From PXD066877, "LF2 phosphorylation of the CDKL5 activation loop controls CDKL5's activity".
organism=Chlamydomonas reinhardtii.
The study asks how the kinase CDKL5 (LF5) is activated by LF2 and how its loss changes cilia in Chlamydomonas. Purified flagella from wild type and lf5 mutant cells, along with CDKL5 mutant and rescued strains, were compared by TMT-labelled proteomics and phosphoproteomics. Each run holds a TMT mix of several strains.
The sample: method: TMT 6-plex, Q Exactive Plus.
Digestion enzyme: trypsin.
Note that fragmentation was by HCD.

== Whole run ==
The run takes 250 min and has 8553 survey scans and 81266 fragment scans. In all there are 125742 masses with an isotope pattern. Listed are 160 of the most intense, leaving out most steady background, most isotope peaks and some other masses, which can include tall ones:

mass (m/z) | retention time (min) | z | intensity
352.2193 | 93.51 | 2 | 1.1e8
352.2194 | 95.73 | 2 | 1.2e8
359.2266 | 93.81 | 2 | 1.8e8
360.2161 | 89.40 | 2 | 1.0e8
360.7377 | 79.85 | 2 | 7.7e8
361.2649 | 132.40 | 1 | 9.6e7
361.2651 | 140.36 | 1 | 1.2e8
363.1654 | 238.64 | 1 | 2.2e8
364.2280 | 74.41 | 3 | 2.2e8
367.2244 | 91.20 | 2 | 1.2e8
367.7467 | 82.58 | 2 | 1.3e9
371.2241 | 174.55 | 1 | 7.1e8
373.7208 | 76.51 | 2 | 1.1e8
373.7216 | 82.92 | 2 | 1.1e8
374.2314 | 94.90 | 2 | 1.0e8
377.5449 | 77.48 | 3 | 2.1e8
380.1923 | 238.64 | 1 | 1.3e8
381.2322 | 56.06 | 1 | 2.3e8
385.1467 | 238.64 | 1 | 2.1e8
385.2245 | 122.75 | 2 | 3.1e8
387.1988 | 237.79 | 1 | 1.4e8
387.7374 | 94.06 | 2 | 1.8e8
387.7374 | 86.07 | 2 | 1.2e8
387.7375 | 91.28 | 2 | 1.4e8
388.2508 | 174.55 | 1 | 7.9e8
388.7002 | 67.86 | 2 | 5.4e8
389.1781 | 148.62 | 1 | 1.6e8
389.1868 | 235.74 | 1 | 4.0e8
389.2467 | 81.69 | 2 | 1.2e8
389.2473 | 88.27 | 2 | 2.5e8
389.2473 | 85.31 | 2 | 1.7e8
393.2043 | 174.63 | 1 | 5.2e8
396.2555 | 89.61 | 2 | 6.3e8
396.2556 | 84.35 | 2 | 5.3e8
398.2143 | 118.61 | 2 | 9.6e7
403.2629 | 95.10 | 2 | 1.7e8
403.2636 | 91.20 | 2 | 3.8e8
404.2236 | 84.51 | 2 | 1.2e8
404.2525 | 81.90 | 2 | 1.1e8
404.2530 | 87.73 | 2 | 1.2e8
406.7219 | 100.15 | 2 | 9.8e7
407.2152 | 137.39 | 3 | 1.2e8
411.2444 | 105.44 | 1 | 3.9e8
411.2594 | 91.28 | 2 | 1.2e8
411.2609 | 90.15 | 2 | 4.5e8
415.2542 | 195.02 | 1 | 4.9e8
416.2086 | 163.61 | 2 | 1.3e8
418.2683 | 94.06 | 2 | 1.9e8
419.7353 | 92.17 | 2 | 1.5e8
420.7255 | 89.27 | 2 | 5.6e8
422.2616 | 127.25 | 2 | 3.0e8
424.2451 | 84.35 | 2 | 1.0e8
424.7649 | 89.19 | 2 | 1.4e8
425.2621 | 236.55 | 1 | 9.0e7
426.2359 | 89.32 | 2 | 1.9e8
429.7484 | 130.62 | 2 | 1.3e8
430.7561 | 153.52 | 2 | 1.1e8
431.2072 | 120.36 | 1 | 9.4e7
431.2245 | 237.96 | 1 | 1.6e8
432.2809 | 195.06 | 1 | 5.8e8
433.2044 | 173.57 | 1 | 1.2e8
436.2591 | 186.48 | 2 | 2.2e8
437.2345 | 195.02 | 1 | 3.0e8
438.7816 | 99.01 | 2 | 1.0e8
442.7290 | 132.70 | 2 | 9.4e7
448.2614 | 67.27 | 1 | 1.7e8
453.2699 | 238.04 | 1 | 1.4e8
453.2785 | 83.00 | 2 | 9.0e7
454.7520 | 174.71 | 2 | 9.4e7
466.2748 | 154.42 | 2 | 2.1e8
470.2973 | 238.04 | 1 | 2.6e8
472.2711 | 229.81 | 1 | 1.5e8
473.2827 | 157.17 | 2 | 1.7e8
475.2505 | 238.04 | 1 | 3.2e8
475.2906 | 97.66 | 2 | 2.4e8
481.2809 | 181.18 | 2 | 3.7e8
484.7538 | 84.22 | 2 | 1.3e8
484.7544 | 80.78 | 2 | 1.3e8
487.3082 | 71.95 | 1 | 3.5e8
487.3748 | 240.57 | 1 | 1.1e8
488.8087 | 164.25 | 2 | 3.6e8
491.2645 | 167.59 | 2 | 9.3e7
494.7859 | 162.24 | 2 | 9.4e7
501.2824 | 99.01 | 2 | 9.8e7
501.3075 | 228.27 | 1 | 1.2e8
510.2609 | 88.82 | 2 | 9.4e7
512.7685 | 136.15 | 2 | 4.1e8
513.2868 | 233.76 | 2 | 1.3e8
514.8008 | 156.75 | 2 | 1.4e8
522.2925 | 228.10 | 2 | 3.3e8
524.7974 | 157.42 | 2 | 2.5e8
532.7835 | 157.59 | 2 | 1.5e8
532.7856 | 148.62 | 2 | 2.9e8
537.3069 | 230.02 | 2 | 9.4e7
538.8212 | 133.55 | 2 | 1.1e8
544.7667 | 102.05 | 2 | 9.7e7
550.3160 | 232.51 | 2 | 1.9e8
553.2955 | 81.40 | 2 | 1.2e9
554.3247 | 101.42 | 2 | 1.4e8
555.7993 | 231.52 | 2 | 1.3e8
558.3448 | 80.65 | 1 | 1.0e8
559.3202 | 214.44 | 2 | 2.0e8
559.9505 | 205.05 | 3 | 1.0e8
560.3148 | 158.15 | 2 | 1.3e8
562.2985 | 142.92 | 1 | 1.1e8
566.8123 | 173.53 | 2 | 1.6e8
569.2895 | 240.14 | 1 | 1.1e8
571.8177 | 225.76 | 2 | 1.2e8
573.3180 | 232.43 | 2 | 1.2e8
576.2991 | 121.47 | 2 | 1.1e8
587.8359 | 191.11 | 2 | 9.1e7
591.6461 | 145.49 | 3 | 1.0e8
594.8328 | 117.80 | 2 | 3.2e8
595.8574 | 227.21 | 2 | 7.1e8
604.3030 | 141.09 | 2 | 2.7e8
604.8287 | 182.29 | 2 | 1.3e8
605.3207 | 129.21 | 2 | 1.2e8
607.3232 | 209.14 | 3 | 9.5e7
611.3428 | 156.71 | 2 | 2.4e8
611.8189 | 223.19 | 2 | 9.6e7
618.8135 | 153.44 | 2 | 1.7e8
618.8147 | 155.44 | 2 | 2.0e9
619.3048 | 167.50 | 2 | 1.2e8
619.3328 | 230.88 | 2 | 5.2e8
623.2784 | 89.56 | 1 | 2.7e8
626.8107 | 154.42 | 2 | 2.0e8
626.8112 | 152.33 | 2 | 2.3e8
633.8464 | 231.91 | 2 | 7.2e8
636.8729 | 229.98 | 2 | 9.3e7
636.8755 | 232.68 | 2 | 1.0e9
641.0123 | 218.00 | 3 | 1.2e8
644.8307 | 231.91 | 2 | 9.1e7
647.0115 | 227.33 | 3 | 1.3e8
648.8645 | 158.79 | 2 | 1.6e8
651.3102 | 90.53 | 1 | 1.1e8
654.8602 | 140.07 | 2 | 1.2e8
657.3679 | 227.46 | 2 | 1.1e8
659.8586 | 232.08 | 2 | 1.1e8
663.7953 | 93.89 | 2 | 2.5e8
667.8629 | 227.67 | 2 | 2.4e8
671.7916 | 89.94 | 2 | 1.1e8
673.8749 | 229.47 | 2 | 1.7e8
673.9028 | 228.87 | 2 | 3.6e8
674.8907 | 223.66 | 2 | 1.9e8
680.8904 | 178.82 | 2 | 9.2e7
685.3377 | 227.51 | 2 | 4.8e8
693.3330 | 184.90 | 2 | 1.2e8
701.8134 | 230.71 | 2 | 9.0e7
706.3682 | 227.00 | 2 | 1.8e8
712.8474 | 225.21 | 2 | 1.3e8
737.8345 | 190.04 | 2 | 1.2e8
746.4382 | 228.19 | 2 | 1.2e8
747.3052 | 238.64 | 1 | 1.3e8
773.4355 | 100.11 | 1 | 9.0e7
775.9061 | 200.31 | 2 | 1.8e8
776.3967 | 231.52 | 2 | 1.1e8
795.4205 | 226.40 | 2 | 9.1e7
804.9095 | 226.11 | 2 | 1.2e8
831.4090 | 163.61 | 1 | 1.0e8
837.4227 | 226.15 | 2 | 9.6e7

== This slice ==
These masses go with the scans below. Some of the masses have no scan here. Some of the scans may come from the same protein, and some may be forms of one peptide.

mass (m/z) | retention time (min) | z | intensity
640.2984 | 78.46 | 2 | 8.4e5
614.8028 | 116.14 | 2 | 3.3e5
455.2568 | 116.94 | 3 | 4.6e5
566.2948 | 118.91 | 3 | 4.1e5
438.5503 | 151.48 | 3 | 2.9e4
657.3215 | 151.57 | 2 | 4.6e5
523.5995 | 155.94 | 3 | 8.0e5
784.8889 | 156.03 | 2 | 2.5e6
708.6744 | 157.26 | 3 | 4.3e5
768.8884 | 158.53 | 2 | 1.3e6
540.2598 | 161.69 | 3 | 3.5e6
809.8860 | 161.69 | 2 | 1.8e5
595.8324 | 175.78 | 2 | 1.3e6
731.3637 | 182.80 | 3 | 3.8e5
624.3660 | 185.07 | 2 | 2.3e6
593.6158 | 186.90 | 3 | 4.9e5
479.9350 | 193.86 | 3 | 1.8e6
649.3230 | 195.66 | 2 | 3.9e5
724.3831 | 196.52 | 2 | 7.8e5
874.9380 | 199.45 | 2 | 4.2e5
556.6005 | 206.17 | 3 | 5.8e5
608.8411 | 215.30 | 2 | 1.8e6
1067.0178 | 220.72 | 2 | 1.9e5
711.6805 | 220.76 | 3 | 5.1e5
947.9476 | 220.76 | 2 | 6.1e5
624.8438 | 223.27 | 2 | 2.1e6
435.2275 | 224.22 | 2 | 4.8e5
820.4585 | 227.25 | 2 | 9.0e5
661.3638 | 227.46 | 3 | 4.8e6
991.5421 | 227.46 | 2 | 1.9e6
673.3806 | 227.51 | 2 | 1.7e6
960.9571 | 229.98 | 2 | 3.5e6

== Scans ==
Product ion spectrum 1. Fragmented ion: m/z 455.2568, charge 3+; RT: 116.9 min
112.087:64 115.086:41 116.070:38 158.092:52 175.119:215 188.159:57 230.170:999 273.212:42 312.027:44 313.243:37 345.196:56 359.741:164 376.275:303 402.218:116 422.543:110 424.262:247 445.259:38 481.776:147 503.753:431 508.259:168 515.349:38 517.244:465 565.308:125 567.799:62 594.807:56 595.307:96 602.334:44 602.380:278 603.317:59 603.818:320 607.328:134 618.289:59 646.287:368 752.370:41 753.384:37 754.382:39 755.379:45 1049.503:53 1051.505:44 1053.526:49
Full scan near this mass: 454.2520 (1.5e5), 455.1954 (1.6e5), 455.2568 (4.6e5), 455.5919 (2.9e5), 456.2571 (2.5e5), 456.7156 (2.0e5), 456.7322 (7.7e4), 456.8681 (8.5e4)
Putative peptide: [+229.1629]-GDDEVSRK[+229.1629], fair, 75%
Protein: Intraflagellar transport protein 43 (IFT43, A8HYP5), if the peptide is right
Marked peaks:
230.17	cleaved tag
517.24	b3
646.29	b4
376.28	y1
602.38	y3-NH3
424.26	y5(2+)
359.74	y4(2+)
481.78	y6(2+)
402.22	b2
112.09	immonium R-NH3
618.29	a4
515.35	y2-NH3

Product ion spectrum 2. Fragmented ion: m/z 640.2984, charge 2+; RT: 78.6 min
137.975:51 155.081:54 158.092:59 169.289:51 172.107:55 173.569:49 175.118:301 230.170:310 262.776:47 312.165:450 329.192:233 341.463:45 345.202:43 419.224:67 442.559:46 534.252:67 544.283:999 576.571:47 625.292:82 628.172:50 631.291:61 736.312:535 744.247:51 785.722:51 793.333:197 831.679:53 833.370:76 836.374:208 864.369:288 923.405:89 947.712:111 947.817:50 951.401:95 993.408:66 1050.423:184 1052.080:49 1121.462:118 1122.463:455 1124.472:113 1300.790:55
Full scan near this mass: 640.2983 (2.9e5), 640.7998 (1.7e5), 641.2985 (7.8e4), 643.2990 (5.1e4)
Putative peptide: [+229.1629]-GC[+57.0215]SSDGASPGR, firm, 98%
Protein: Uncharacterized protein (CHLRE_02g142066v5, A0A2K3E4C8)
Marked peaks:
544.28	y6
736.31	b5
312.17	y3-NH3
230.17	cleaved tag
175.12	y1
864.37	b7
329.19	y3
836.37	a7
793.33	b6
951.40	b8
923.41	a8
833.37	y9
419.22	a2
534.25	b3
993.41	y10
631.29	precursor-H2O(2+)
158.09	y1-NH3
155.08	internal PG

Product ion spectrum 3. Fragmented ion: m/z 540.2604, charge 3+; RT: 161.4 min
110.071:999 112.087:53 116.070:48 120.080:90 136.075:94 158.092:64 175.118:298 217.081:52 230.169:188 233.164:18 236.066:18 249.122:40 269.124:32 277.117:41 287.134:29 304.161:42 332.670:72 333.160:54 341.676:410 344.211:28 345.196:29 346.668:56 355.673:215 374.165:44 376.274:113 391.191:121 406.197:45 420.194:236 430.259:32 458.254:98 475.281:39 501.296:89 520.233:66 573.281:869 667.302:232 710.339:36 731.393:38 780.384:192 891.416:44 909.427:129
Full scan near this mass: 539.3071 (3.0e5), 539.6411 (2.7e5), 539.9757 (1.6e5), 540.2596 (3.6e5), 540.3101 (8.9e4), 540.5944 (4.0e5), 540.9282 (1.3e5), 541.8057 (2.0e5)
Putative peptide: [+229.1629]-GGNDHEIFESER, firm, 99%
Protein: Phosphomannomutase (CHLRE_14g626900v5, A0A2K3CYC9)
Marked peaks:
110.07	immonium H
573.28	b4
175.12	y1
420.19	b6(2+)
667.30	y5
355.67	b5(2+)
780.38	y6
230.17	cleaved tag
909.43	y7
391.19	y3
458.25	b3
120.08	immonium F
520.23	y4
158.09	y1-NH3
346.67	b5-H2O(2+)
112.09	immonium R-NH3
217.08	internal ES
891.42	y7-H2O
374.17	y3-NH3
304.16	y2
277.12	internal FE
249.12	internal FE-CO
710.34	b5
430.26	a3
287.13	y2-NH3
344.21	b2

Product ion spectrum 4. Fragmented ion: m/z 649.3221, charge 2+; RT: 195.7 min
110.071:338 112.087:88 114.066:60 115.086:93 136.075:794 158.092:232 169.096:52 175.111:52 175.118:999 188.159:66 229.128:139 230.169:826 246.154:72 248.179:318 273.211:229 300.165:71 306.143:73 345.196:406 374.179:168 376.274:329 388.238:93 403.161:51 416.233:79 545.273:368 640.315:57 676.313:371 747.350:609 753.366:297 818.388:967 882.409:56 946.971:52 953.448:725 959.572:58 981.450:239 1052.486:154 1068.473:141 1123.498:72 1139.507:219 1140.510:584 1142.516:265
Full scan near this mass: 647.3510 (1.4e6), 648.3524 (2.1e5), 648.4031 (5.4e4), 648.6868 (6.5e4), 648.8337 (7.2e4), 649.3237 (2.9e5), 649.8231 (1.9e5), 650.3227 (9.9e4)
Putative peptide: [+229.1629]-DAEMAAYAAR, firm, 99%
Protein: Uncharacterized protein (CHLRE_12g522200v5, A0A2K3D479)
Marked peaks:
175.12	y1
818.39	b6
230.17	cleaved tag
136.08	immonium Y
953.45	y9
747.35	b5
345.20	b1
676.31	b4
545.27	b3
753.37	y7
981.45	b7
158.09	y1-NH3
1052.49	b8
229.13	y2-NH3
388.24	a2
112.09	immonium R-NH3
416.23	b2
306.14	internal AAY
246.15	y2
300.17	y3-NH3
640.32	precursor-H2O(2+)
882.41	y8
403.16	internal AEMA

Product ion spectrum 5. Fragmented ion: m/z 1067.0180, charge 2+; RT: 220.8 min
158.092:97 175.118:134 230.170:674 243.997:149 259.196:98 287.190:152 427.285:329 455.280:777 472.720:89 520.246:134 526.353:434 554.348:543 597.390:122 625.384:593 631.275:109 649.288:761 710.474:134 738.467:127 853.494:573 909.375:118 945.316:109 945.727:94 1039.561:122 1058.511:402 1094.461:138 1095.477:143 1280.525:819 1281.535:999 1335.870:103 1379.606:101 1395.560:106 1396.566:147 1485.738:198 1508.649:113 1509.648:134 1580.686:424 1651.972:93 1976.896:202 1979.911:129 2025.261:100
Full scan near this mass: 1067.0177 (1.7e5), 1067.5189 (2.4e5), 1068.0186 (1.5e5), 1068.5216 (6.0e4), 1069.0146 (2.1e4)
Putative peptide: [+229.1629]-GPAVALDGESVGSDESGSGGR, firm, 99%
Protein: Uncharacterized protein (CHLRE_06g278176v5, A0A2K3DP17)
Marked peaks:
1281.54	y14+i
1280.53	y14
455.28	b3
649.29	y7
230.17	cleaved tag
625.38	b5
853.49	b7
554.35	b4
526.35	a4
427.29	a3
287.19	b1
1396.57	y15+i
1094.46	y12
710.47	a6
1509.65	y16+i
520.25	y6
175.12	y1
738.47	b6
1039.56	b9
597.39	a5
1508.65	y16
631.28	y7-H2O
1395.56	y15
259.20	a1
158.09	y1-NH3

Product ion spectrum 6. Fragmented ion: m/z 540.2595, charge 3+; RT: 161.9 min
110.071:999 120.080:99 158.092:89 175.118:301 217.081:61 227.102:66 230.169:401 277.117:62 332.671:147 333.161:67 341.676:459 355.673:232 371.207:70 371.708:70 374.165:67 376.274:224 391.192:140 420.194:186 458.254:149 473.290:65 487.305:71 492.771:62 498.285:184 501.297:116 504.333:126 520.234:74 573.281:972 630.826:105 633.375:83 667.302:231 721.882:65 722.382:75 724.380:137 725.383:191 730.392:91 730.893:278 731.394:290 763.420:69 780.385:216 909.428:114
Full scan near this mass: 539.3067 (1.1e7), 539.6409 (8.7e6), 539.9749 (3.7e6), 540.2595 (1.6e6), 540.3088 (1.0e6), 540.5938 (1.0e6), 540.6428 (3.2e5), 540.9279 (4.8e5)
The same precursor as scan 3. Recurring here: that scan's b5(2+), b6(2+), y1, y3, y4, y5, y6 and y7.
Putative peptide: [+229.1629]-GGNDHEIFESER, firm, 99%
Protein: Phosphomannomutase (CHLRE_14g626900v5, A0A2K3CYC9)
Marked peaks:
110.07	immonium H
573.28	b4
230.17	cleaved tag
175.12	y1
355.67	b5(2+)
667.30	y5
780.39	y6
420.19	b6(2+)
458.25	b3
391.19	y3
909.43	y7
120.08	immonium F
158.09	y1-NH3
520.23	y4
374.17	y3-NH3
277.12	internal FE
217.08	internal ES

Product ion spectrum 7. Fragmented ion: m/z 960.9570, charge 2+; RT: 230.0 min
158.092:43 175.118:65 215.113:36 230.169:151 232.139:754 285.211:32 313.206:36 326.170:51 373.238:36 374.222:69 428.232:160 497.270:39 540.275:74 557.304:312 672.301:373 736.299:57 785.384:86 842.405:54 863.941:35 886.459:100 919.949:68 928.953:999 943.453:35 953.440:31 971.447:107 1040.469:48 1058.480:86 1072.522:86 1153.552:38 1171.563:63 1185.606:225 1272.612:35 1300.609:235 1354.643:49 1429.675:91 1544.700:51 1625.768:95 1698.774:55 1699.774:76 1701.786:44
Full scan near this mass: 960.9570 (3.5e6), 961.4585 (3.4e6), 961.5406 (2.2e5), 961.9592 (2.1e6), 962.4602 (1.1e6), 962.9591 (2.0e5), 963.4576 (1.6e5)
Putative peptide: [+229.1629]-M[+15.9949]DEDIGESLEPLDGR, firm, 99%
Protein: 5'-nucleotidase (CHLRE_03g180450v5, A0A2K3DXP6)
Marked peaks:
928.95	precursor-CH4SO(2+)
232.14	y2
672.30	b4-CH4SO
557.30	y5
1300.61	b10-CH4SO
1185.61	y11
428.23	b2-CH4SO
230.17	cleaved tag
971.45	b7-CH4SO
886.46	y8
1625.77	b13-CH4SO
1429.68	y13
785.38	b5-CH4SO
1072.52	y10
1058.48	b8-CH4SO
540.28	y5-NH3
175.12	y1
1171.56	b9-CH4SO
736.30	b4
842.41	b6-CH4SO
1544.70	y14
326.17	internal PLD
158.09	y1-NH3
215.11	y2-NH3

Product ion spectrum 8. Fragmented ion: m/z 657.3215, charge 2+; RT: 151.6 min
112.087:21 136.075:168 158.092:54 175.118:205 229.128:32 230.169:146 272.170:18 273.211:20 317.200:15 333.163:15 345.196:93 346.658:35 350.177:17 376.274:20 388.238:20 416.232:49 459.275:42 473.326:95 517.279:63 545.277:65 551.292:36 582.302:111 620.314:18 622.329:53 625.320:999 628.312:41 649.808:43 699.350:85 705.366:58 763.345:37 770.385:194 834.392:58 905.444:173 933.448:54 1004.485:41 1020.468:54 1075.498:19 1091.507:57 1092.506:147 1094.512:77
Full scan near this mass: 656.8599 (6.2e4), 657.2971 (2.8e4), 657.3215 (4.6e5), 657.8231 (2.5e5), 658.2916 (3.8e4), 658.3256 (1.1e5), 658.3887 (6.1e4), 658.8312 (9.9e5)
Against scan 4, this peptide measures about 16.00 Da heavier. The peaks in common include scan 4's b1, b2, b3 and y1. Moved by the same mass: that scan's b5 to 763.35.
Putative peptide: [+229.1629]-DAEM[+15.9949]AAYAAR, firm, 99%
Protein: Uncharacterized protein (CHLRE_12g522200v5, A0A2K3D479)
Marked peaks:
625.32	precursor-CH4SO(2+)
175.12	y1
770.39	b6-CH4SO
905.44	y9-CH4SO
136.08	immonium Y
230.17	cleaved tag
345.20	b1
699.35	b5-CH4SO
545.28	b3
517.28	a3
705.37	y7-CH4SO
158.09	y1-NH3
933.45	b7-CH4SO
622.33	y6
416.23	b2
1004.49	b8-CH4SO
628.31	b4-CH4SO
763.35	b5
551.29	y5
229.13	y2-NH3
112.09	immonium R-NH3
388.24	a2
317.20	a1

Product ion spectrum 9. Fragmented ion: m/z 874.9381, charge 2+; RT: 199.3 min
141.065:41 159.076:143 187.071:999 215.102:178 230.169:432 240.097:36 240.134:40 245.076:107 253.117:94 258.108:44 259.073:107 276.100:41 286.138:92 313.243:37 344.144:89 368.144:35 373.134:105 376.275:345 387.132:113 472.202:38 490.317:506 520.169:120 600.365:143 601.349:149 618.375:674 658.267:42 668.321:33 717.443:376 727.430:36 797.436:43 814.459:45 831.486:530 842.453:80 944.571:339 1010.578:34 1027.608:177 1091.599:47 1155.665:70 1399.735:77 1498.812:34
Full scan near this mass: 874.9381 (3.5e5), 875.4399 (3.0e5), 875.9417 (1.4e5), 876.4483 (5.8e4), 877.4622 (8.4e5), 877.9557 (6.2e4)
Putative peptide: unassigned

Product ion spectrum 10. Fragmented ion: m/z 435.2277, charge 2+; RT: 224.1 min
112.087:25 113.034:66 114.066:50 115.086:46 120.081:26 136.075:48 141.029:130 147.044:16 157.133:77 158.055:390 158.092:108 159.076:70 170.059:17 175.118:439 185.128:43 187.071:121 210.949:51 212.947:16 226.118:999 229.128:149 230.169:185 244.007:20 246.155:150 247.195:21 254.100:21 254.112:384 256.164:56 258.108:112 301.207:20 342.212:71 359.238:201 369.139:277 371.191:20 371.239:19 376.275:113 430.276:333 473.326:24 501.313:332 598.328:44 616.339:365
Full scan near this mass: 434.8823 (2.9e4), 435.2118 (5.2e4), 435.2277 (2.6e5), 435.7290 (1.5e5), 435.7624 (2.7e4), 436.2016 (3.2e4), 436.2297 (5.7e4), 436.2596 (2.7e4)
Putative peptide: no reliable match

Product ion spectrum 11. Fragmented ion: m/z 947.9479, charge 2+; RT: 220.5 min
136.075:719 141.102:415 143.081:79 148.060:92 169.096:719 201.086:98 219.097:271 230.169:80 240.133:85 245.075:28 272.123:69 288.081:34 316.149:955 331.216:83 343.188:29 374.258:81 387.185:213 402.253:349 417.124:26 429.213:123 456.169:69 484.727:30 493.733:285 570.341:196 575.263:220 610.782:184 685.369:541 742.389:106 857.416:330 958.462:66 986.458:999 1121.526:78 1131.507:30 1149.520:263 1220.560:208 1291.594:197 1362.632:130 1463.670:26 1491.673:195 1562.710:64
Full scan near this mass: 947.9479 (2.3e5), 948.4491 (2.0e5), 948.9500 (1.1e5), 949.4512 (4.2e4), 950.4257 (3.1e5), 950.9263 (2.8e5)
Putative peptide: unidentified

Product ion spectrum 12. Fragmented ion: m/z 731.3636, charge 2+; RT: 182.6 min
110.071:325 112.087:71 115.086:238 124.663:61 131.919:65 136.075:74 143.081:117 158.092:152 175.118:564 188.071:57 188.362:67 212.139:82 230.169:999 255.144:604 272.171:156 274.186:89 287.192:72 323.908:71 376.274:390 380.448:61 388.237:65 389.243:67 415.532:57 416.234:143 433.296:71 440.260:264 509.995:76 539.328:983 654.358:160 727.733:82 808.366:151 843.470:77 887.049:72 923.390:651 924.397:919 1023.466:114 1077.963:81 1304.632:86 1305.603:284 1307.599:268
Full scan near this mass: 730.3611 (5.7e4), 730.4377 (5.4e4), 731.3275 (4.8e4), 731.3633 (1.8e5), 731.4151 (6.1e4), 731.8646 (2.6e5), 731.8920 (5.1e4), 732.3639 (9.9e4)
Putative peptide: [+229.1629]-GEGYGDDVPAPR, good, 90%
Protein: Uncharacterized protein (CHLRE_16g682699v5, A0A2K3CW03)
Marked peaks:
230.17	cleaved tag
539.33	y5
923.39	b7
255.14	y2-NH3
175.12	y1
440.26	y4
654.36	y6
272.17	y2
158.09	y1-NH3
808.37	b6
416.23	b2
136.08	immonium Y
287.19	b1
112.09	immonium R-NH3
388.24	a2

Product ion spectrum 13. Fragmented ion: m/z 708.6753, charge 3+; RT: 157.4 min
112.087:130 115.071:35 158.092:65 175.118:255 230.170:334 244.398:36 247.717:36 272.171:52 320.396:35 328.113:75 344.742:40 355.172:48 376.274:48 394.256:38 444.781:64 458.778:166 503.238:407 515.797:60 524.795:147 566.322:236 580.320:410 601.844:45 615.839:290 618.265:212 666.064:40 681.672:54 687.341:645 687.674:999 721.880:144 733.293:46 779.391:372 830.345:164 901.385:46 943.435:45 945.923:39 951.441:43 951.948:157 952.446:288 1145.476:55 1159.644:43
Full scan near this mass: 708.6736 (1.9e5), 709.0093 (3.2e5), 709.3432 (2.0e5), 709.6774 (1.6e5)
Putative peptide: [+229.1629]-EK[+229.1629]AEGGEAPDDM[+15.9949]GGMR, fair, 75%; else [+229.1629]-EK[+229.1629]AEGGEAPDDMGGM[+15.9949]R, speculative, 10%
Protein: Intraflagellar transport protein 43 (IFT43, A8HYP5)
Marked peaks under the best match:
687.67	precursor-CH4SO(3+)+i
687.34	precursor-CH4SO(3+)
580.32	b7(2+)
503.24	y5-CH4SO
779.39	b11(2+)
230.17	cleaved tag
615.84	b8(2+)
175.12	y1
618.27	y6-CH4SO
458.78	b4(2+)
830.35	y8-CH4SO
721.88	b10(2+)
112.09	immonium R-NH3
328.11	internal PDD
158.09	y1-NH3
515.80	b6(2+)
733.29	y7-CH4SO
901.39	y9-CH4SO
1159.64	b7
394.26	b3(2+)

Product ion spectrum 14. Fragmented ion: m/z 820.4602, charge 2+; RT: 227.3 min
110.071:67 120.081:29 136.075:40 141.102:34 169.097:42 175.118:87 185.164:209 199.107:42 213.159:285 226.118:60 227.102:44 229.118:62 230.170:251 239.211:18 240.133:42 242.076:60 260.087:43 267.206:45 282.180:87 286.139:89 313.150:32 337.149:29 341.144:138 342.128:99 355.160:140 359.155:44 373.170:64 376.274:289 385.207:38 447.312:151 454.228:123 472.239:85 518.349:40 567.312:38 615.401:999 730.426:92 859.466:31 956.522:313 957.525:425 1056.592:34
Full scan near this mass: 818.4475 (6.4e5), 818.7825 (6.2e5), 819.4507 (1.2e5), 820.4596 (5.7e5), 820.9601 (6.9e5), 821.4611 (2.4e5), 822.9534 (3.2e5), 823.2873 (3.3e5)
Putative peptide: LVIDGSVPEDPAAK[+229.1629], firm, 99%
Protein: 5'-nucleotidase (CHLRE_03g180450v5, A0A2K3DXP6)
Marked peaks:
615.40	y4
956.52	y7
376.27	y1
213.16	b2
230.17	cleaved tag
185.16	a2
447.31	y2
355.16	internal DPAA
342.13	internal PED
730.43	y5
286.14	internal IDG
373.17	internal IDGS
229.12	internal ID
242.08	internal DGS-H2O
359.16	internal DGSV
227.10	internal PE
260.09	internal DGS
199.11	internal PE-CO
169.10	internal PA
240.13	internal PAA
518.35	y3
385.21	internal VIDG
567.31	b6-H2O
141.10	internal PA-CO
859.47	y6

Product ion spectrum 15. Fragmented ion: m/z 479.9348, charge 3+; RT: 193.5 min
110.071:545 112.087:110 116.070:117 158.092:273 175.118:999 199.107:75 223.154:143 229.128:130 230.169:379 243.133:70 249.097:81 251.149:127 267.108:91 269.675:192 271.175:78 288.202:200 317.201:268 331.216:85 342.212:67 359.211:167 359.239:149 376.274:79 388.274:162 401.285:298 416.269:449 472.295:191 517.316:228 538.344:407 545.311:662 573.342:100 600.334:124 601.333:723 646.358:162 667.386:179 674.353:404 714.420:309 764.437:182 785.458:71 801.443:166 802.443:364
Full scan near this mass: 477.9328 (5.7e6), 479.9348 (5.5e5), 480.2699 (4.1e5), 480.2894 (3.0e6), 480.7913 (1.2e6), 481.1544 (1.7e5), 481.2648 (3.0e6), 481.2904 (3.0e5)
Putative peptide: [+229.1629]-SVEEPEHILR, firm, 99%
Protein: Uncharacterized protein (CHLRE_12g522200v5, A0A2K3D479)
Marked peaks:
175.12	y1
545.31	b3
110.07	immonium H
416.27	b2
538.34	y4
674.35	b4
230.17	cleaved tag
401.29	y3
158.09	y1-NH3
317.20	b1
517.32	a3
288.20	y2
269.68	y4(2+)
764.44	y6
667.39	y5
646.36	a4
388.27	a2
223.15	internal HI-CO
251.15	internal HI
112.09	immonium R-NH3
267.11	internal EH
249.10	internal EH-H2O
271.18	y2-NH3

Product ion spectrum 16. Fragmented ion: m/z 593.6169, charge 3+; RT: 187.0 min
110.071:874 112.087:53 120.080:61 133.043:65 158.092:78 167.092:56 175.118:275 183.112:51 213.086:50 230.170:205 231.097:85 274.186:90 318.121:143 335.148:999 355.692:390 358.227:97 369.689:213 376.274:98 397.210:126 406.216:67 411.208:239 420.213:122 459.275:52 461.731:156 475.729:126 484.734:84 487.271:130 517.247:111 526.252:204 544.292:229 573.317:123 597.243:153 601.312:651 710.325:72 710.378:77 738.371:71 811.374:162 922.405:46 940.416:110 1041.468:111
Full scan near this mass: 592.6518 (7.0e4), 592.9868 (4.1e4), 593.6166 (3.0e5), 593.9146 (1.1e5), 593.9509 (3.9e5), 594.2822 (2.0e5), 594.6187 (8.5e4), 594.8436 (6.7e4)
Putative peptide: [+229.1629]-QEGGHTETIFDC[+57.0215]R, firm, 99%
Protein: Uncharacterized protein (CHLRE_06g278176v5, A0A2K3DP17)
Marked peaks:
335.15	y2
110.07	immonium H
601.31	b4
175.12	y1
411.21	b6-H2O(2+)
544.29	b3
369.69	b5(2+)
230.17	cleaved tag
526.25	b8-H2O(2+)
811.37	y6
597.24	y4
318.12	y2-NH3
487.27	b2
475.73	b7-H2O(2+)
573.32	a4
420.21	b6(2+)
1041.47	y8
940.42	y7
358.23	b1
231.10	internal TE
484.73	b7(2+)
158.09	y1-NH3
710.38	a5
710.33	y5
738.37	b5
133.04	immonium C(cam)
120.08	immonium F
112.09	immonium R-NH3
459.28	a2
213.09	internal TE-H2O
922.41	y7-H2O

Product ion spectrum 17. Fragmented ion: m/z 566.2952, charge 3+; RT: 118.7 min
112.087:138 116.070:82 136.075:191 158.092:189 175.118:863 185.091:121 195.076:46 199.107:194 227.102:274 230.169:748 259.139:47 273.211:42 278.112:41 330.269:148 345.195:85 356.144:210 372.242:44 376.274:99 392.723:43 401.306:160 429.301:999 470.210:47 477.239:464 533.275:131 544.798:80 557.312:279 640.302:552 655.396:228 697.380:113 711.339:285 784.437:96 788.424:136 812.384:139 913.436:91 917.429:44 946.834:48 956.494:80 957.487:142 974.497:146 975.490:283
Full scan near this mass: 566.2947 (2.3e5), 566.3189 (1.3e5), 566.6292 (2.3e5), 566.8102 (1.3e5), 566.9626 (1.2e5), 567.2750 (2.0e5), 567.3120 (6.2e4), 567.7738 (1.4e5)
Putative peptide: K[+229.1629]APEETTAYGGSTR, fair, 75%; else [+229.1629]-KAPEETTAYGGSTR, speculative, 20%
Protein: 5'-nucleotidase (CHLRE_03g180450v5, A0A2K3DXP6)
Marked peaks under the best match:
429.30	b2
175.12	y1
230.17	cleaved tag
640.30	y6
477.24	y5
711.34	y7
227.10	internal PE
655.40	b4
356.14	internal PEE
199.11	internal PE-CO
136.08	immonium Y
158.09	y1-NH3
401.31	a2
330.27	a1
812.38	y8
112.09	immonium R-NH3
784.44	b5
913.44	y9
259.14	y2-NH3
392.72	b5(2+)
278.11	internal YGG

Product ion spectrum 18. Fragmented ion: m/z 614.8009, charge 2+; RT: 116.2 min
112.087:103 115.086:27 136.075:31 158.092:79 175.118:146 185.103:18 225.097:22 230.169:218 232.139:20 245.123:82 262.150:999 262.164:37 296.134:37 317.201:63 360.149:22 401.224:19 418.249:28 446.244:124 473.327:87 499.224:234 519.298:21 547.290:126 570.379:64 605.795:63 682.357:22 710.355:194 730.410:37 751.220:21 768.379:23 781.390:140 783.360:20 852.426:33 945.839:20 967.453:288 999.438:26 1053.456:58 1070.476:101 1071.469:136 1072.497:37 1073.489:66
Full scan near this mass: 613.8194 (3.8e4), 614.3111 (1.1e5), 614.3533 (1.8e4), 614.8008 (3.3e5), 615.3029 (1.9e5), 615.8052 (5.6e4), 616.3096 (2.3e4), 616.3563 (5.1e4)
Putative peptide: [+229.1629]-SETYAADSR, good, 90%
Protein: Poly A polymerase head domain-containing protein (CHLRE_17g726100v5, A0A2K3CQM2)
Marked peaks:
262.15	y2
967.45	b7
230.17	cleaved tag
710.36	b4
175.12	y1
781.39	b5
547.29	b3
446.24	b2
112.09	immonium R-NH3
245.12	y2-NH3
158.09	y1-NH3
317.20	b1
605.80	precursor-H2O(2+)
852.43	b6
136.08	immonium Y
418.25	a2
682.36	a4
360.15	y3-NH3
519.30	a3
783.36	y7

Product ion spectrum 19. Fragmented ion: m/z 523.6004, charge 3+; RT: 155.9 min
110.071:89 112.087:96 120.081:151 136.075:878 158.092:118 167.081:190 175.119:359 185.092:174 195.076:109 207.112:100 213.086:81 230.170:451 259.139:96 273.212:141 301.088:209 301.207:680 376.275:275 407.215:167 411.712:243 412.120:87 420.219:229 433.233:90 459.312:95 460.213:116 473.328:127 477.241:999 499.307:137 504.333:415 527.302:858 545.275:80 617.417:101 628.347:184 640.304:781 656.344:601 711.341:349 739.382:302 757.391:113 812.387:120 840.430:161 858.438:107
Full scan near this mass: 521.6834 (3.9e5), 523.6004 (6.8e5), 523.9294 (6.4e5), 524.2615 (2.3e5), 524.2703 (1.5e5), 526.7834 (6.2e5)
Putative peptide: [+229.1629]-APEETTAYGGSTR, good, 90%
Protein: 5'-nucleotidase (CHLRE_03g180450v5, A0A2K3DXP6)
Marked peaks:
477.24	y5
136.08	immonium Y
527.30	b3
640.30	y6
301.21	b1
656.34	b4
230.17	cleaved tag
175.12	y1
711.34	y7
739.38	b5-H2O
420.22	y4
628.35	a4
840.43	b6-H2O
273.21	a1
499.31	a3
812.39	y8
158.09	y1-NH3
460.21	y5-NH3
757.39	b5
858.44	b6
112.09	immonium R-NH3
259.14	y2-NH3

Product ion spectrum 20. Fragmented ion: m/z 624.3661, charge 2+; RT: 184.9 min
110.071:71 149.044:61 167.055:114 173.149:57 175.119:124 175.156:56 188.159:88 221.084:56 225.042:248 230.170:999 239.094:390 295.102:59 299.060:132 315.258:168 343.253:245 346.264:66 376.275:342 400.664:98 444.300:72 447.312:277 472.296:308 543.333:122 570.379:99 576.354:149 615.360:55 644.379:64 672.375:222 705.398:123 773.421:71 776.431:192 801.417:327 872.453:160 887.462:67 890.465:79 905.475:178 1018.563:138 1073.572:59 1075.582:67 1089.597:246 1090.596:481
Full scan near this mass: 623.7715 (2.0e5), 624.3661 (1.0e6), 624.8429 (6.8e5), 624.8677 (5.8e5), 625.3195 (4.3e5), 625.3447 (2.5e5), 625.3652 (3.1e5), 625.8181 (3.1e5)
Putative peptide: [+229.1629]-LEAEEAK[+229.1629], firm, 99%
Protein: Uncharacterized protein (CHLRE_12g522200v5, A0A2K3D479)
Marked peaks:
230.17	cleaved tag
376.28	y1
801.42	b5
472.30	b2
447.31	y2
343.25	b1
672.38	b4
776.43	y5
905.48	y6
315.26	a1
872.45	b6
576.35	y3
705.40	y4
543.33	b3
444.30	a2
773.42	a5
887.46	y6-H2O
644.38	a4
615.36	precursor-H2O(2+)

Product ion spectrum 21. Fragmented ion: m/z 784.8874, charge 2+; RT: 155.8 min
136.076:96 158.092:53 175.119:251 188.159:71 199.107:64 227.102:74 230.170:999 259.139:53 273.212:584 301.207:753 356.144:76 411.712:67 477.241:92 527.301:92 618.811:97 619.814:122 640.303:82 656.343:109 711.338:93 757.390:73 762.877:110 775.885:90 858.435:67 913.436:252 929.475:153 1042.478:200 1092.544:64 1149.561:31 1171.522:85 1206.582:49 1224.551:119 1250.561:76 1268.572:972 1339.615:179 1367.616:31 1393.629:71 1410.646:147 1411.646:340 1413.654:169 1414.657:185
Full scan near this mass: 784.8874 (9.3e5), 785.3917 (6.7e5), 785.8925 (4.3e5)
The same neutral mass as scan 19, at another charge and at about the same time. Shared peaks include scan 19's b3, b4, b5, b6, y1, y5, y6 and y7.
Putative peptide: [+229.1629]-APEETTAYGGSTR, good, 90%
Protein: 5'-nucleotidase (CHLRE_03g180450v5, A0A2K3DXP6)
Marked peaks:
230.17	cleaved tag
1268.57	y12
301.21	b1
273.21	a1
913.44	y9
175.12	y1
1042.48	y10
929.48	b7
656.34	b4
136.08	immonium Y
711.34	y7
477.24	y5
527.30	b3
775.89	precursor-H2O(2+)
1171.52	y11
640.30	y6
356.14	internal PEE
1250.56	y12-H2O
227.10	internal PE
757.39	b5
858.44	b6
199.11	internal PE-CO
1092.54	b8
158.09	y1-NH3
259.14	y2-NH3
1206.58	b10
1149.56	b9

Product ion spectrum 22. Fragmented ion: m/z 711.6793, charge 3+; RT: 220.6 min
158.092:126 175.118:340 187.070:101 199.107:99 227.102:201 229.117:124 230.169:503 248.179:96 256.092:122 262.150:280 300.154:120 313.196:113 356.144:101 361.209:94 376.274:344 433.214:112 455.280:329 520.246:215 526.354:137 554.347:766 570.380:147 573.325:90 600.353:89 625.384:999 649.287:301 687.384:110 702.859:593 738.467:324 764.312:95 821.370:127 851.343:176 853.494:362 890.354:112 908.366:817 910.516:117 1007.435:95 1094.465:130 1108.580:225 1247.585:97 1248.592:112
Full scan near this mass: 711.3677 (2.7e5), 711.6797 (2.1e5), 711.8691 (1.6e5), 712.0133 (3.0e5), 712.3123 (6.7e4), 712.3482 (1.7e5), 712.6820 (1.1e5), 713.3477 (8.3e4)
Same neutral mass as scan 5, at another charge and at about the same time. The peaks in common include scan 5's b4, b5, b6, b7, y1, y6, y7 and y12.
Putative peptide: [+229.1629]-GPAVALDGESVGSDESGSGGR, firm, 99%
Protein: Uncharacterized protein (CHLRE_06g278176v5, A0A2K3DP17)
Marked peaks:
625.38	b5
908.37	y10
554.35	b4
230.17	cleaved tag
853.49	b7
175.12	y1
455.28	b3
738.47	b6
649.29	y7
1108.58	b10-H2O
520.25	y6
851.34	y9
526.35	a4
1094.47	y12
158.09	y1-NH3
229.12	internal LD
300.15	internal ALD
910.52	b8
890.35	y10-H2O
433.21	y5
187.07	internal GE
1007.44	y11
764.31	y8

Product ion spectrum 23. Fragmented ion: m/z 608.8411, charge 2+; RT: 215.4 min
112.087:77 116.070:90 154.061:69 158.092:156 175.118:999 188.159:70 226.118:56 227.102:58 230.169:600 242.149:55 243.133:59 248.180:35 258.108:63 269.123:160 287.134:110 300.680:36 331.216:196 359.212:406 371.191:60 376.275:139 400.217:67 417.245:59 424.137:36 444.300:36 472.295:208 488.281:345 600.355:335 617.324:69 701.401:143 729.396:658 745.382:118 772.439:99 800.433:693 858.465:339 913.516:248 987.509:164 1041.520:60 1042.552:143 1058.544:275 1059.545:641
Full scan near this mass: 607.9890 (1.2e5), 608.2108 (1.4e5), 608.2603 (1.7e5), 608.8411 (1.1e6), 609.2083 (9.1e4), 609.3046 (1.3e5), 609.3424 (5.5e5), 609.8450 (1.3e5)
Putative peptide: [+229.1629]-ELQEALER, firm, 99%
Protein: Uncharacterized protein (CHLRE_12g522200v5, A0A2K3D479)
Marked peaks:
175.12	y1
800.43	b5
729.40	b4
230.17	cleaved tag
359.21	b1
488.28	y4
858.47	y7
600.36	b3
913.52	b6
472.30	b2
331.22	a1
158.09	y1-NH3
701.40	a4
1042.55	b7
745.38	y6
287.13	y2-NH3
772.44	a5
112.09	immonium R-NH3
617.32	y5
400.22	y3-NH3
258.11	internal QE
371.19	internal LQE
417.25	y3
243.13	internal LE
242.15	internal LQ
444.30	a2

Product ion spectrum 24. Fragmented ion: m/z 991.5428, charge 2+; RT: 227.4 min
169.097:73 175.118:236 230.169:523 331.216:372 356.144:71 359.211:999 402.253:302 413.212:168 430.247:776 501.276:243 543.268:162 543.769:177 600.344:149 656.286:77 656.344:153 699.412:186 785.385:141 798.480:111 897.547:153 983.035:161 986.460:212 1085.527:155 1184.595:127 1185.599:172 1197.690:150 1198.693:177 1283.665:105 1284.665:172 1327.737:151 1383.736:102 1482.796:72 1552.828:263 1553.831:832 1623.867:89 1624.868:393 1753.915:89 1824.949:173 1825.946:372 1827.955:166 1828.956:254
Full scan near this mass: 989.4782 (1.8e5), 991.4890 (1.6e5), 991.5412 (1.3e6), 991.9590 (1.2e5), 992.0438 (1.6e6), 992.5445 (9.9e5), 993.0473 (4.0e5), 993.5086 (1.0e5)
Putative peptide: [+229.1629]-EAPEESNVVVVVAPASR, firm, 99%
Protein: 5'-nucleotidase (CHLRE_03g180450v5, A0A2K3DXP6)
Marked peaks:
359.21	b1
430.25	b2
230.17	cleaved tag
331.22	a1
402.25	a2
1552.83	b13
501.28	y5
175.12	y1
986.46	b7
699.41	y7
1198.69	y12+i
1185.60	b9+i
413.21	y4-NH3
1085.53	b8
656.34	b4
897.55	y9
1197.69	y12
600.34	y6
785.39	b5
1184.60	b9
798.48	y8
1283.67	b10
1623.87	y16
656.29	internal PEESNV
169.10	internal AP
356.14	internal PEE

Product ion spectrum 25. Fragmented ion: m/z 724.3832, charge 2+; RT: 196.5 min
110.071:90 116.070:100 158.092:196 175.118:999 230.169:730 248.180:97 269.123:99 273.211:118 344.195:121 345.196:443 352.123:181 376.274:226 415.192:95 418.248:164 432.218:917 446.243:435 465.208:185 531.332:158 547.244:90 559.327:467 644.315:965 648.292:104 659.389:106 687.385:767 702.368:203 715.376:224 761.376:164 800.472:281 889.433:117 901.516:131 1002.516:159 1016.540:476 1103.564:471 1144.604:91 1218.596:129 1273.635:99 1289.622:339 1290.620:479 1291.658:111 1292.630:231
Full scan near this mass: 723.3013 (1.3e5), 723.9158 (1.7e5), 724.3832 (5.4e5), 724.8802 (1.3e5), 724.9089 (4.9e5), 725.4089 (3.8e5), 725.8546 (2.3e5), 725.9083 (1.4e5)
Putative peptide: [+229.1629]-DTIQLTDQER, firm, 99%
Protein: Poly A polymerase head domain-containing protein (CHLRE_17g726100v5, A0A2K3CQM2)
Marked peaks:
175.12	y1
432.22	y3
687.39	b4
230.17	cleaved tag
1016.54	b7
1103.56	y9
559.33	b3
345.20	b1
446.24	b2
800.47	b5
715.38	precursor-H2O(2+)
158.09	y1-NH3
761.38	y6
418.25	a2
1002.52	y8
531.33	a3
901.52	b6
889.43	y7
659.39	a4
648.29	y5
1273.64	b9
415.19	y3-NH3
1144.60	b8
547.24	y4

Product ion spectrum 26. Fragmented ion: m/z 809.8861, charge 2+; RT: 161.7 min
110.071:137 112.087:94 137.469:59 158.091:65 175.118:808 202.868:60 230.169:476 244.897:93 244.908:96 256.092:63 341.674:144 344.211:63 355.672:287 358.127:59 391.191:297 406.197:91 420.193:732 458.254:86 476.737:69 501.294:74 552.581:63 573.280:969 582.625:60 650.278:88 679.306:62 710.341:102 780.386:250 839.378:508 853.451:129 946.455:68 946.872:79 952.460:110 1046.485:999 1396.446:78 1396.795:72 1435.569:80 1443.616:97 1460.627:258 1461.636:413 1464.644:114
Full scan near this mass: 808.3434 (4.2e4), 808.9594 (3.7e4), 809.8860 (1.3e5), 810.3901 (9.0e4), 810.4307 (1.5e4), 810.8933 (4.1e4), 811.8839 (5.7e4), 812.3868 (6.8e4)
The same neutral mass as scan 6, in a different charge state and at about the same time. Recurring here: that scan's b3, b4, b6(2+), y1, y3 and y6.
Putative peptide: [+229.1629]-GGNDHEIFESER, firm, 99%
Protein: Phosphomannomutase (CHLRE_14g626900v5, A0A2K3CYC9)
Marked peaks:
1046.49	y8
573.28	b4
175.12	y1
420.19	b6(2+)
839.38	b6
230.17	cleaved tag
391.19	y3
780.39	y6
110.07	immonium H
952.46	b7
710.34	b5
112.09	immonium R-NH3
650.28	y5-NH3
458.25	b3
476.74	b7(2+)
158.09	y1-NH3
344.21	b2

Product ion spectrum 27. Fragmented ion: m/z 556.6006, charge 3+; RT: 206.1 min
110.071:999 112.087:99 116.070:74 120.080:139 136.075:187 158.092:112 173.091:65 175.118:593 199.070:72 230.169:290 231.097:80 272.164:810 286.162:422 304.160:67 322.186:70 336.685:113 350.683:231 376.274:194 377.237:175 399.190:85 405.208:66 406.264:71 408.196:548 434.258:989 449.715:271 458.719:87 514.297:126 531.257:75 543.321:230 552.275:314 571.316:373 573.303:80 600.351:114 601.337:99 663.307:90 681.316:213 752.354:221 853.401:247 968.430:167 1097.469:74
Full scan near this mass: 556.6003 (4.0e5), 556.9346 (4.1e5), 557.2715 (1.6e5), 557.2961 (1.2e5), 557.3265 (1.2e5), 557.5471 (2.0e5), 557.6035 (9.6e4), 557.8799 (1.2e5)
Putative peptide: [+229.1629]-FGHEDTAEFTER, firm, 99%
Protein: Activator of Hsp90 ATPase AHSA1-like N-terminal domain-containing protein (CHLRE_03g199300v5, A0A2K3DZH5)
Marked peaks:
110.07	immonium H
434.26	b2
175.12	y1
408.20	b5(2+)
286.16	b3(2+)
571.32	b3
552.28	y4
230.17	cleaved tag
449.72	b6-H2O(2+)
853.40	y7
350.68	b4(2+)
543.32	a3
752.35	y6
681.32	y5
377.24	b1
968.43	y8
120.08	immonium F
158.09	y1-NH3
112.09	immonium R-NH3
663.31	y5-H2O
458.72	b6(2+)
399.19	b5-H2O(2+)
231.10	internal TE
1097.47	y9
406.26	a2
304.16	y2
405.21	y3
173.09	internal TA

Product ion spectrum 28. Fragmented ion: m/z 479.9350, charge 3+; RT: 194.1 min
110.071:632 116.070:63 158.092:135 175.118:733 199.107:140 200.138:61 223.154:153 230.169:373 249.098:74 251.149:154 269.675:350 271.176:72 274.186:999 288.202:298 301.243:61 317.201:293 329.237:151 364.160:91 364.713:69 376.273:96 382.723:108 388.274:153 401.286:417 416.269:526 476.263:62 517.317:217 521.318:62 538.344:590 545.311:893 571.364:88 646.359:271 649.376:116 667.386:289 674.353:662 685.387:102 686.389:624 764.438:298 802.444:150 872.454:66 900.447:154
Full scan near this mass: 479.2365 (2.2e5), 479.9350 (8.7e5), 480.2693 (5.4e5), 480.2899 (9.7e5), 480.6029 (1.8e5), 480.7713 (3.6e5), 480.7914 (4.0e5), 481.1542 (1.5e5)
Same precursor as scan 15. Shared peaks include scan 15's b4, y1, y2, y3, y4, y4(2+), y5 and y6.
Putative peptide: [+229.1629]-SVEEPEHILR, firm, 99%
Protein: Uncharacterized protein (CHLRE_12g522200v5, A0A2K3D479)
Marked peaks:
545.31	b3
175.12	y1
674.35	b4
110.07	immonium H
538.34	y4
416.27	b2
401.29	y3
230.17	cleaved tag
269.68	y4(2+)
288.20	y2
764.44	y6
317.20	b1
667.39	y5
646.36	a4
517.32	a3
900.45	b6
251.15	internal HI
388.27	a2
223.15	internal HI-CO
158.09	y1-NH3
649.38	y5-H2O
382.72	y6(2+)
364.16	internal PEH
271.18	y2-NH3
872.45	a6
521.32	y4-NH3

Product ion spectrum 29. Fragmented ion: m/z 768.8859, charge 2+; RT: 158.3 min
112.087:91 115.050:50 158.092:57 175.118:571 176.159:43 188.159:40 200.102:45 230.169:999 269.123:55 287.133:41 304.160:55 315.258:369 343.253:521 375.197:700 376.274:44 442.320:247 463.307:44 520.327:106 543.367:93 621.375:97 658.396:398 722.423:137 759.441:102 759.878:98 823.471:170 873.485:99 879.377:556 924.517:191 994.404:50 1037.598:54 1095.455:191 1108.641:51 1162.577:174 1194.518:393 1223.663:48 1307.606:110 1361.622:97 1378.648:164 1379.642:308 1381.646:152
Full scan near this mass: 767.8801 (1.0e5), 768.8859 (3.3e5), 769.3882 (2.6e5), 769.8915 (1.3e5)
Putative peptide: [+229.1629]-IVTDTNSSDAER, firm, 99%
Protein: Activator of Hsp90 ATPase AHSA1-like N-terminal domain-containing protein (CHLRE_03g199300v5, A0A2K3DZH5)
Marked peaks:
230.17	cleaved tag
375.20	y3
175.12	y1
879.38	y8
343.25	b1
658.40	b4
1194.52	y11
315.26	a1
442.32	b2
1095.46	y10
1162.58	b9
759.44	b5
873.49	b6
759.88	precursor-H2O(2+)
543.37	b3
112.09	immonium R-NH3
158.09	y1-NH3
304.16	y2
994.40	y9
287.13	y2-NH3

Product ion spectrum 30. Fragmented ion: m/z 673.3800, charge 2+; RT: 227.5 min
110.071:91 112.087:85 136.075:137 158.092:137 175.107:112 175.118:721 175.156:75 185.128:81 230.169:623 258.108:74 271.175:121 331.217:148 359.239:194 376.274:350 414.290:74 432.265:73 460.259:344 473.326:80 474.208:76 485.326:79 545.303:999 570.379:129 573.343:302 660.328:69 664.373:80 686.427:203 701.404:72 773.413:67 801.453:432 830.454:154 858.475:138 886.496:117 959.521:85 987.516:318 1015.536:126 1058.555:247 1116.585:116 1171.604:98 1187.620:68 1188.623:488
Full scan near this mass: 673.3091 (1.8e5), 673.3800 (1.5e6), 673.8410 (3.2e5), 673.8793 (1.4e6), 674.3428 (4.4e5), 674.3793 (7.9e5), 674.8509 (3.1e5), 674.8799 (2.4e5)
Putative peptide: [+229.1629]-TEIIDGEALR, firm, 99%
Protein: Phosphoglycerate dehydrogenase (CHLRE_07g344400v5, A0A2K3DKV5)
Marked peaks:
545.30	y5
175.12	y1
230.17	cleaved tag
801.45	b5
460.26	b2
987.52	b7
573.34	b3
1058.56	b8
686.43	b4
359.24	y3
331.22	b1
858.48	b6
158.09	y1-NH3
1015.54	y9
271.18	y2-NH3
886.50	y8
959.52	a7
112.09	immonium R-NH3
185.13	internal AL
664.37	precursor-H2O(2+)
258.11	internal GEA
432.27	a2
660.33	y6
773.41	y7

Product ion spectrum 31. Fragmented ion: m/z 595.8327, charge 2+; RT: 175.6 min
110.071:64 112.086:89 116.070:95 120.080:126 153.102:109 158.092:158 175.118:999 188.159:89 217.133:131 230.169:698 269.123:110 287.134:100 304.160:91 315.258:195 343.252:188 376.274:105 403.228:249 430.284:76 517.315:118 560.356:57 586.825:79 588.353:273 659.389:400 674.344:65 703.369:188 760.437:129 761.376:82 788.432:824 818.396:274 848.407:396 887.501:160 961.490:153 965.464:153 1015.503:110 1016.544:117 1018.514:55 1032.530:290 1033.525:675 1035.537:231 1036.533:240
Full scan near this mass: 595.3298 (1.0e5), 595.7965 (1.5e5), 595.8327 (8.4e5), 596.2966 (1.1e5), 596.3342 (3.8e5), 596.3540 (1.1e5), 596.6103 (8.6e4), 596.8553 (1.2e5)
Putative peptide: [+229.1629]-LSSAAEVER, firm, 99%
Protein: Activator of Hsp90 ATPase AHSA1-like N-terminal domain-containing protein (CHLRE_03g199300v5, A0A2K3DZH5)
Marked peaks:
175.12	y1
788.43	b6
230.17	cleaved tag
659.39	b5
848.41	y8
588.35	b4
403.23	y3
315.26	a1
343.25	b1
887.50	b7
158.09	y1-NH3
760.44	a6
517.32	b3
1016.54	b8
287.13	y2-NH3
304.16	y2
112.09	immonium R-NH3
761.38	y7
586.83	precursor-H2O(2+)
430.28	b2
674.34	y6
560.36	a4

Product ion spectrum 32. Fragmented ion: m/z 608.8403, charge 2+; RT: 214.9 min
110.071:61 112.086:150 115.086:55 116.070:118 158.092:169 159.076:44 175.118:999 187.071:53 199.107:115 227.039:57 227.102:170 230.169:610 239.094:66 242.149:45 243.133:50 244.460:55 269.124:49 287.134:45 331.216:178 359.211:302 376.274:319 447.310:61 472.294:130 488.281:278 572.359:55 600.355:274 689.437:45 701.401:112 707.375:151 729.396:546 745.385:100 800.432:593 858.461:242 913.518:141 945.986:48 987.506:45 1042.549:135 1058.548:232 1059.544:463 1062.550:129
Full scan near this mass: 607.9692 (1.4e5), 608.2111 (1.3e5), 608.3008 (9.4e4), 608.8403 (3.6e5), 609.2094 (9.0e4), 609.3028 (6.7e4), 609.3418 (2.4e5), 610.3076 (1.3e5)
The same precursor as scan 23. Shared peaks include scan 23's b4, b5, b6, b7, y1, y4, y6 and y7.
Putative peptide: [+229.1629]-ELQEALER, firm, 99%
Protein: Uncharacterized protein (CHLRE_12g522200v5, A0A2K3D479)
Marked peaks:
175.12	y1
230.17	cleaved tag
800.43	b5
729.40	b4
359.21	b1
488.28	y4
600.36	b3
858.46	y7
331.22	a1
158.09	y1-NH3
112.09	immonium R-NH3
913.52	b6
1042.55	b7
472.29	b2
701.40	a4
745.39	y6
572.36	a3
243.13	internal LE
287.13	y2-NH3
242.15	internal LQ

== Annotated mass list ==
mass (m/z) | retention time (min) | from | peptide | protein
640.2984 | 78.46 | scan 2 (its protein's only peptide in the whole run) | [+229.1629]-GC[+57.0215]SSDGASPGR | Uncharacterized protein (A0A2K3E4C8) (rests on one peptide)
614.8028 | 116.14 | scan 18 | [+229.1629]-SETYAADSR | Poly A polymerase head domain-containing protein (A0A2K3CQM2)
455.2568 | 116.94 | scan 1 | [+229.1629]-GDDEVSRK[+229.1629] (uncertain) | IFT43, if the peptide is right
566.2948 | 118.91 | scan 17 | K[+229.1629]APEETTAYGGSTR (site uncertain) | 5'-nucleotidase (A0A2K3DXP6)
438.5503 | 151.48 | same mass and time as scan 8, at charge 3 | [+229.1629]-DAEM[+15.9949]AAYAAR | Uncharacterized protein (A0A2K3D479)
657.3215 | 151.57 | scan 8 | [+229.1629]-DAEM[+15.9949]AAYAAR | Uncharacterized protein (A0A2K3D479)
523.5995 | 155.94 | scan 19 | [+229.1629]-APEETTAYGGSTR | 5'-nucleotidase (A0A2K3DXP6)
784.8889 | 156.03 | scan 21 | [+229.1629]-APEETTAYGGSTR | 5'-nucleotidase (A0A2K3DXP6)
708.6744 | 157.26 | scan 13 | [+229.1629]-EK[+229.1629]AEGGEAPDDM[+15.9949]GGMR (site uncertain) | IFT43
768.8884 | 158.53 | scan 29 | [+229.1629]-IVTDTNSSDAER | Activator of Hsp90 ATPase AHSA1-like N-terminal domain-containing protein (A0A2K3DZH5)
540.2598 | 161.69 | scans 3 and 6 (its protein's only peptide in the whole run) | [+229.1629]-GGNDHEIFESER | Phosphomannomutase (A0A2K3CYC9) (rests on one peptide)
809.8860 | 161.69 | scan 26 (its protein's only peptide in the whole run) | [+229.1629]-GGNDHEIFESER | Phosphomannomutase (A0A2K3CYC9) (rests on one peptide)
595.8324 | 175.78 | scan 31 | [+229.1629]-LSSAAEVER | Activator of Hsp90 ATPase AHSA1-like N-terminal domain-containing protein (A0A2K3DZH5)
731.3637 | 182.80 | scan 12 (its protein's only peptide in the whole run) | [+229.1629]-GEGYGDDVPAPR | Uncharacterized protein (A0A2K3CW03) (rests on one peptide)
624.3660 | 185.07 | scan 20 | [+229.1629]-LEAEEAK[+229.1629] | Uncharacterized protein (A0A2K3D479)
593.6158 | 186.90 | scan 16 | [+229.1629]-QEGGHTETIFDC[+57.0215]R | Uncharacterized protein (A0A2K3DP17)
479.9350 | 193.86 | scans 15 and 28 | [+229.1629]-SVEEPEHILR | Uncharacterized protein (A0A2K3D479)
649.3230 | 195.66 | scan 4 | [+229.1629]-DAEMAAYAAR | Uncharacterized protein (A0A2K3D479)
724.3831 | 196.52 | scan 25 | [+229.1629]-DTIQLTDQER | Poly A polymerase head domain-containing protein (A0A2K3CQM2)
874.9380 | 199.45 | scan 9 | no label | -
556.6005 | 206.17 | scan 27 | [+229.1629]-FGHEDTAEFTER | Activator of Hsp90 ATPase AHSA1-like N-terminal domain-containing protein (A0A2K3DZH5)
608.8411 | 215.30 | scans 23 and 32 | [+229.1629]-ELQEALER | Uncharacterized protein (A0A2K3D479)
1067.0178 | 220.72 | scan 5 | [+229.1629]-GPAVALDGESVGSDESGSGGR | Uncharacterized protein (A0A2K3DP17)
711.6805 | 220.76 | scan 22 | [+229.1629]-GPAVALDGESVGSDESGSGGR | Uncharacterized protein (A0A2K3DP17)
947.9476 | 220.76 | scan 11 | no label | -
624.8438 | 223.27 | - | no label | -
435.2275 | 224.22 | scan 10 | no label | -
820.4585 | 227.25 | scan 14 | LVIDGSVPEDPAAK[+229.1629] | 5'-nucleotidase (A0A2K3DXP6)
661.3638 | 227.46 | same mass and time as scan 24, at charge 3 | [+229.1629]-EAPEESNVVVVVAPASR | 5'-nucleotidase (A0A2K3DXP6)
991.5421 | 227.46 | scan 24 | [+229.1629]-EAPEESNVVVVVAPASR | 5'-nucleotidase (A0A2K3DXP6)
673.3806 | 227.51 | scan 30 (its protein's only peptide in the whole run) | [+229.1629]-TEIIDGEALR | Phosphoglycerate dehydrogenase (A0A2K3DKV5) (rests on one peptide)
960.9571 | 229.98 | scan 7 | [+229.1629]-M[+15.9949]DEDIGESLEPLDGR | 5'-nucleotidase (A0A2K3DXP6)

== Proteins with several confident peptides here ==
- Scans 4, 8, 15, 20, 23, 28 and 32: 4 peptides of Uncharacterized protein (CHLRE_12g522200v5, A0A2K3D479). These scans cover residues 282-291, 452-459, 520-526 and 683-692 of its 1345 residues.
- Scans 5, 16 and 22: 2 peptides of Uncharacterized protein (CHLRE_06g278176v5, A0A2K3DP17). These scans cover residues 409-421 and 1805-1825 of its 1856 residues.
- Scans 7, 14, 17, 19, 21 and 24: 5 peptides of 5'-nucleotidase (CHLRE_03g180450v5, A0A2K3DXP6). These scans cover residues 45-61, 66-79, 332-345 and 359-373 of its 634 residues.
- Scans 18 and 25: 2 peptides of Poly A polymerase head domain-containing protein (CHLRE_17g726100v5, A0A2K3CQM2). These scans cover residues 117-126 and 226-234 of its 327 residues.
- Scans 27, 29 and 31: 3 peptides of Activator of Hsp90 ATPase AHSA1-like N-terminal domain-containing protein (CHLRE_03g199300v5, A0A2K3DZH5). These scans cover residues 127-138, 190-198 and 326-337 of its 355 residues.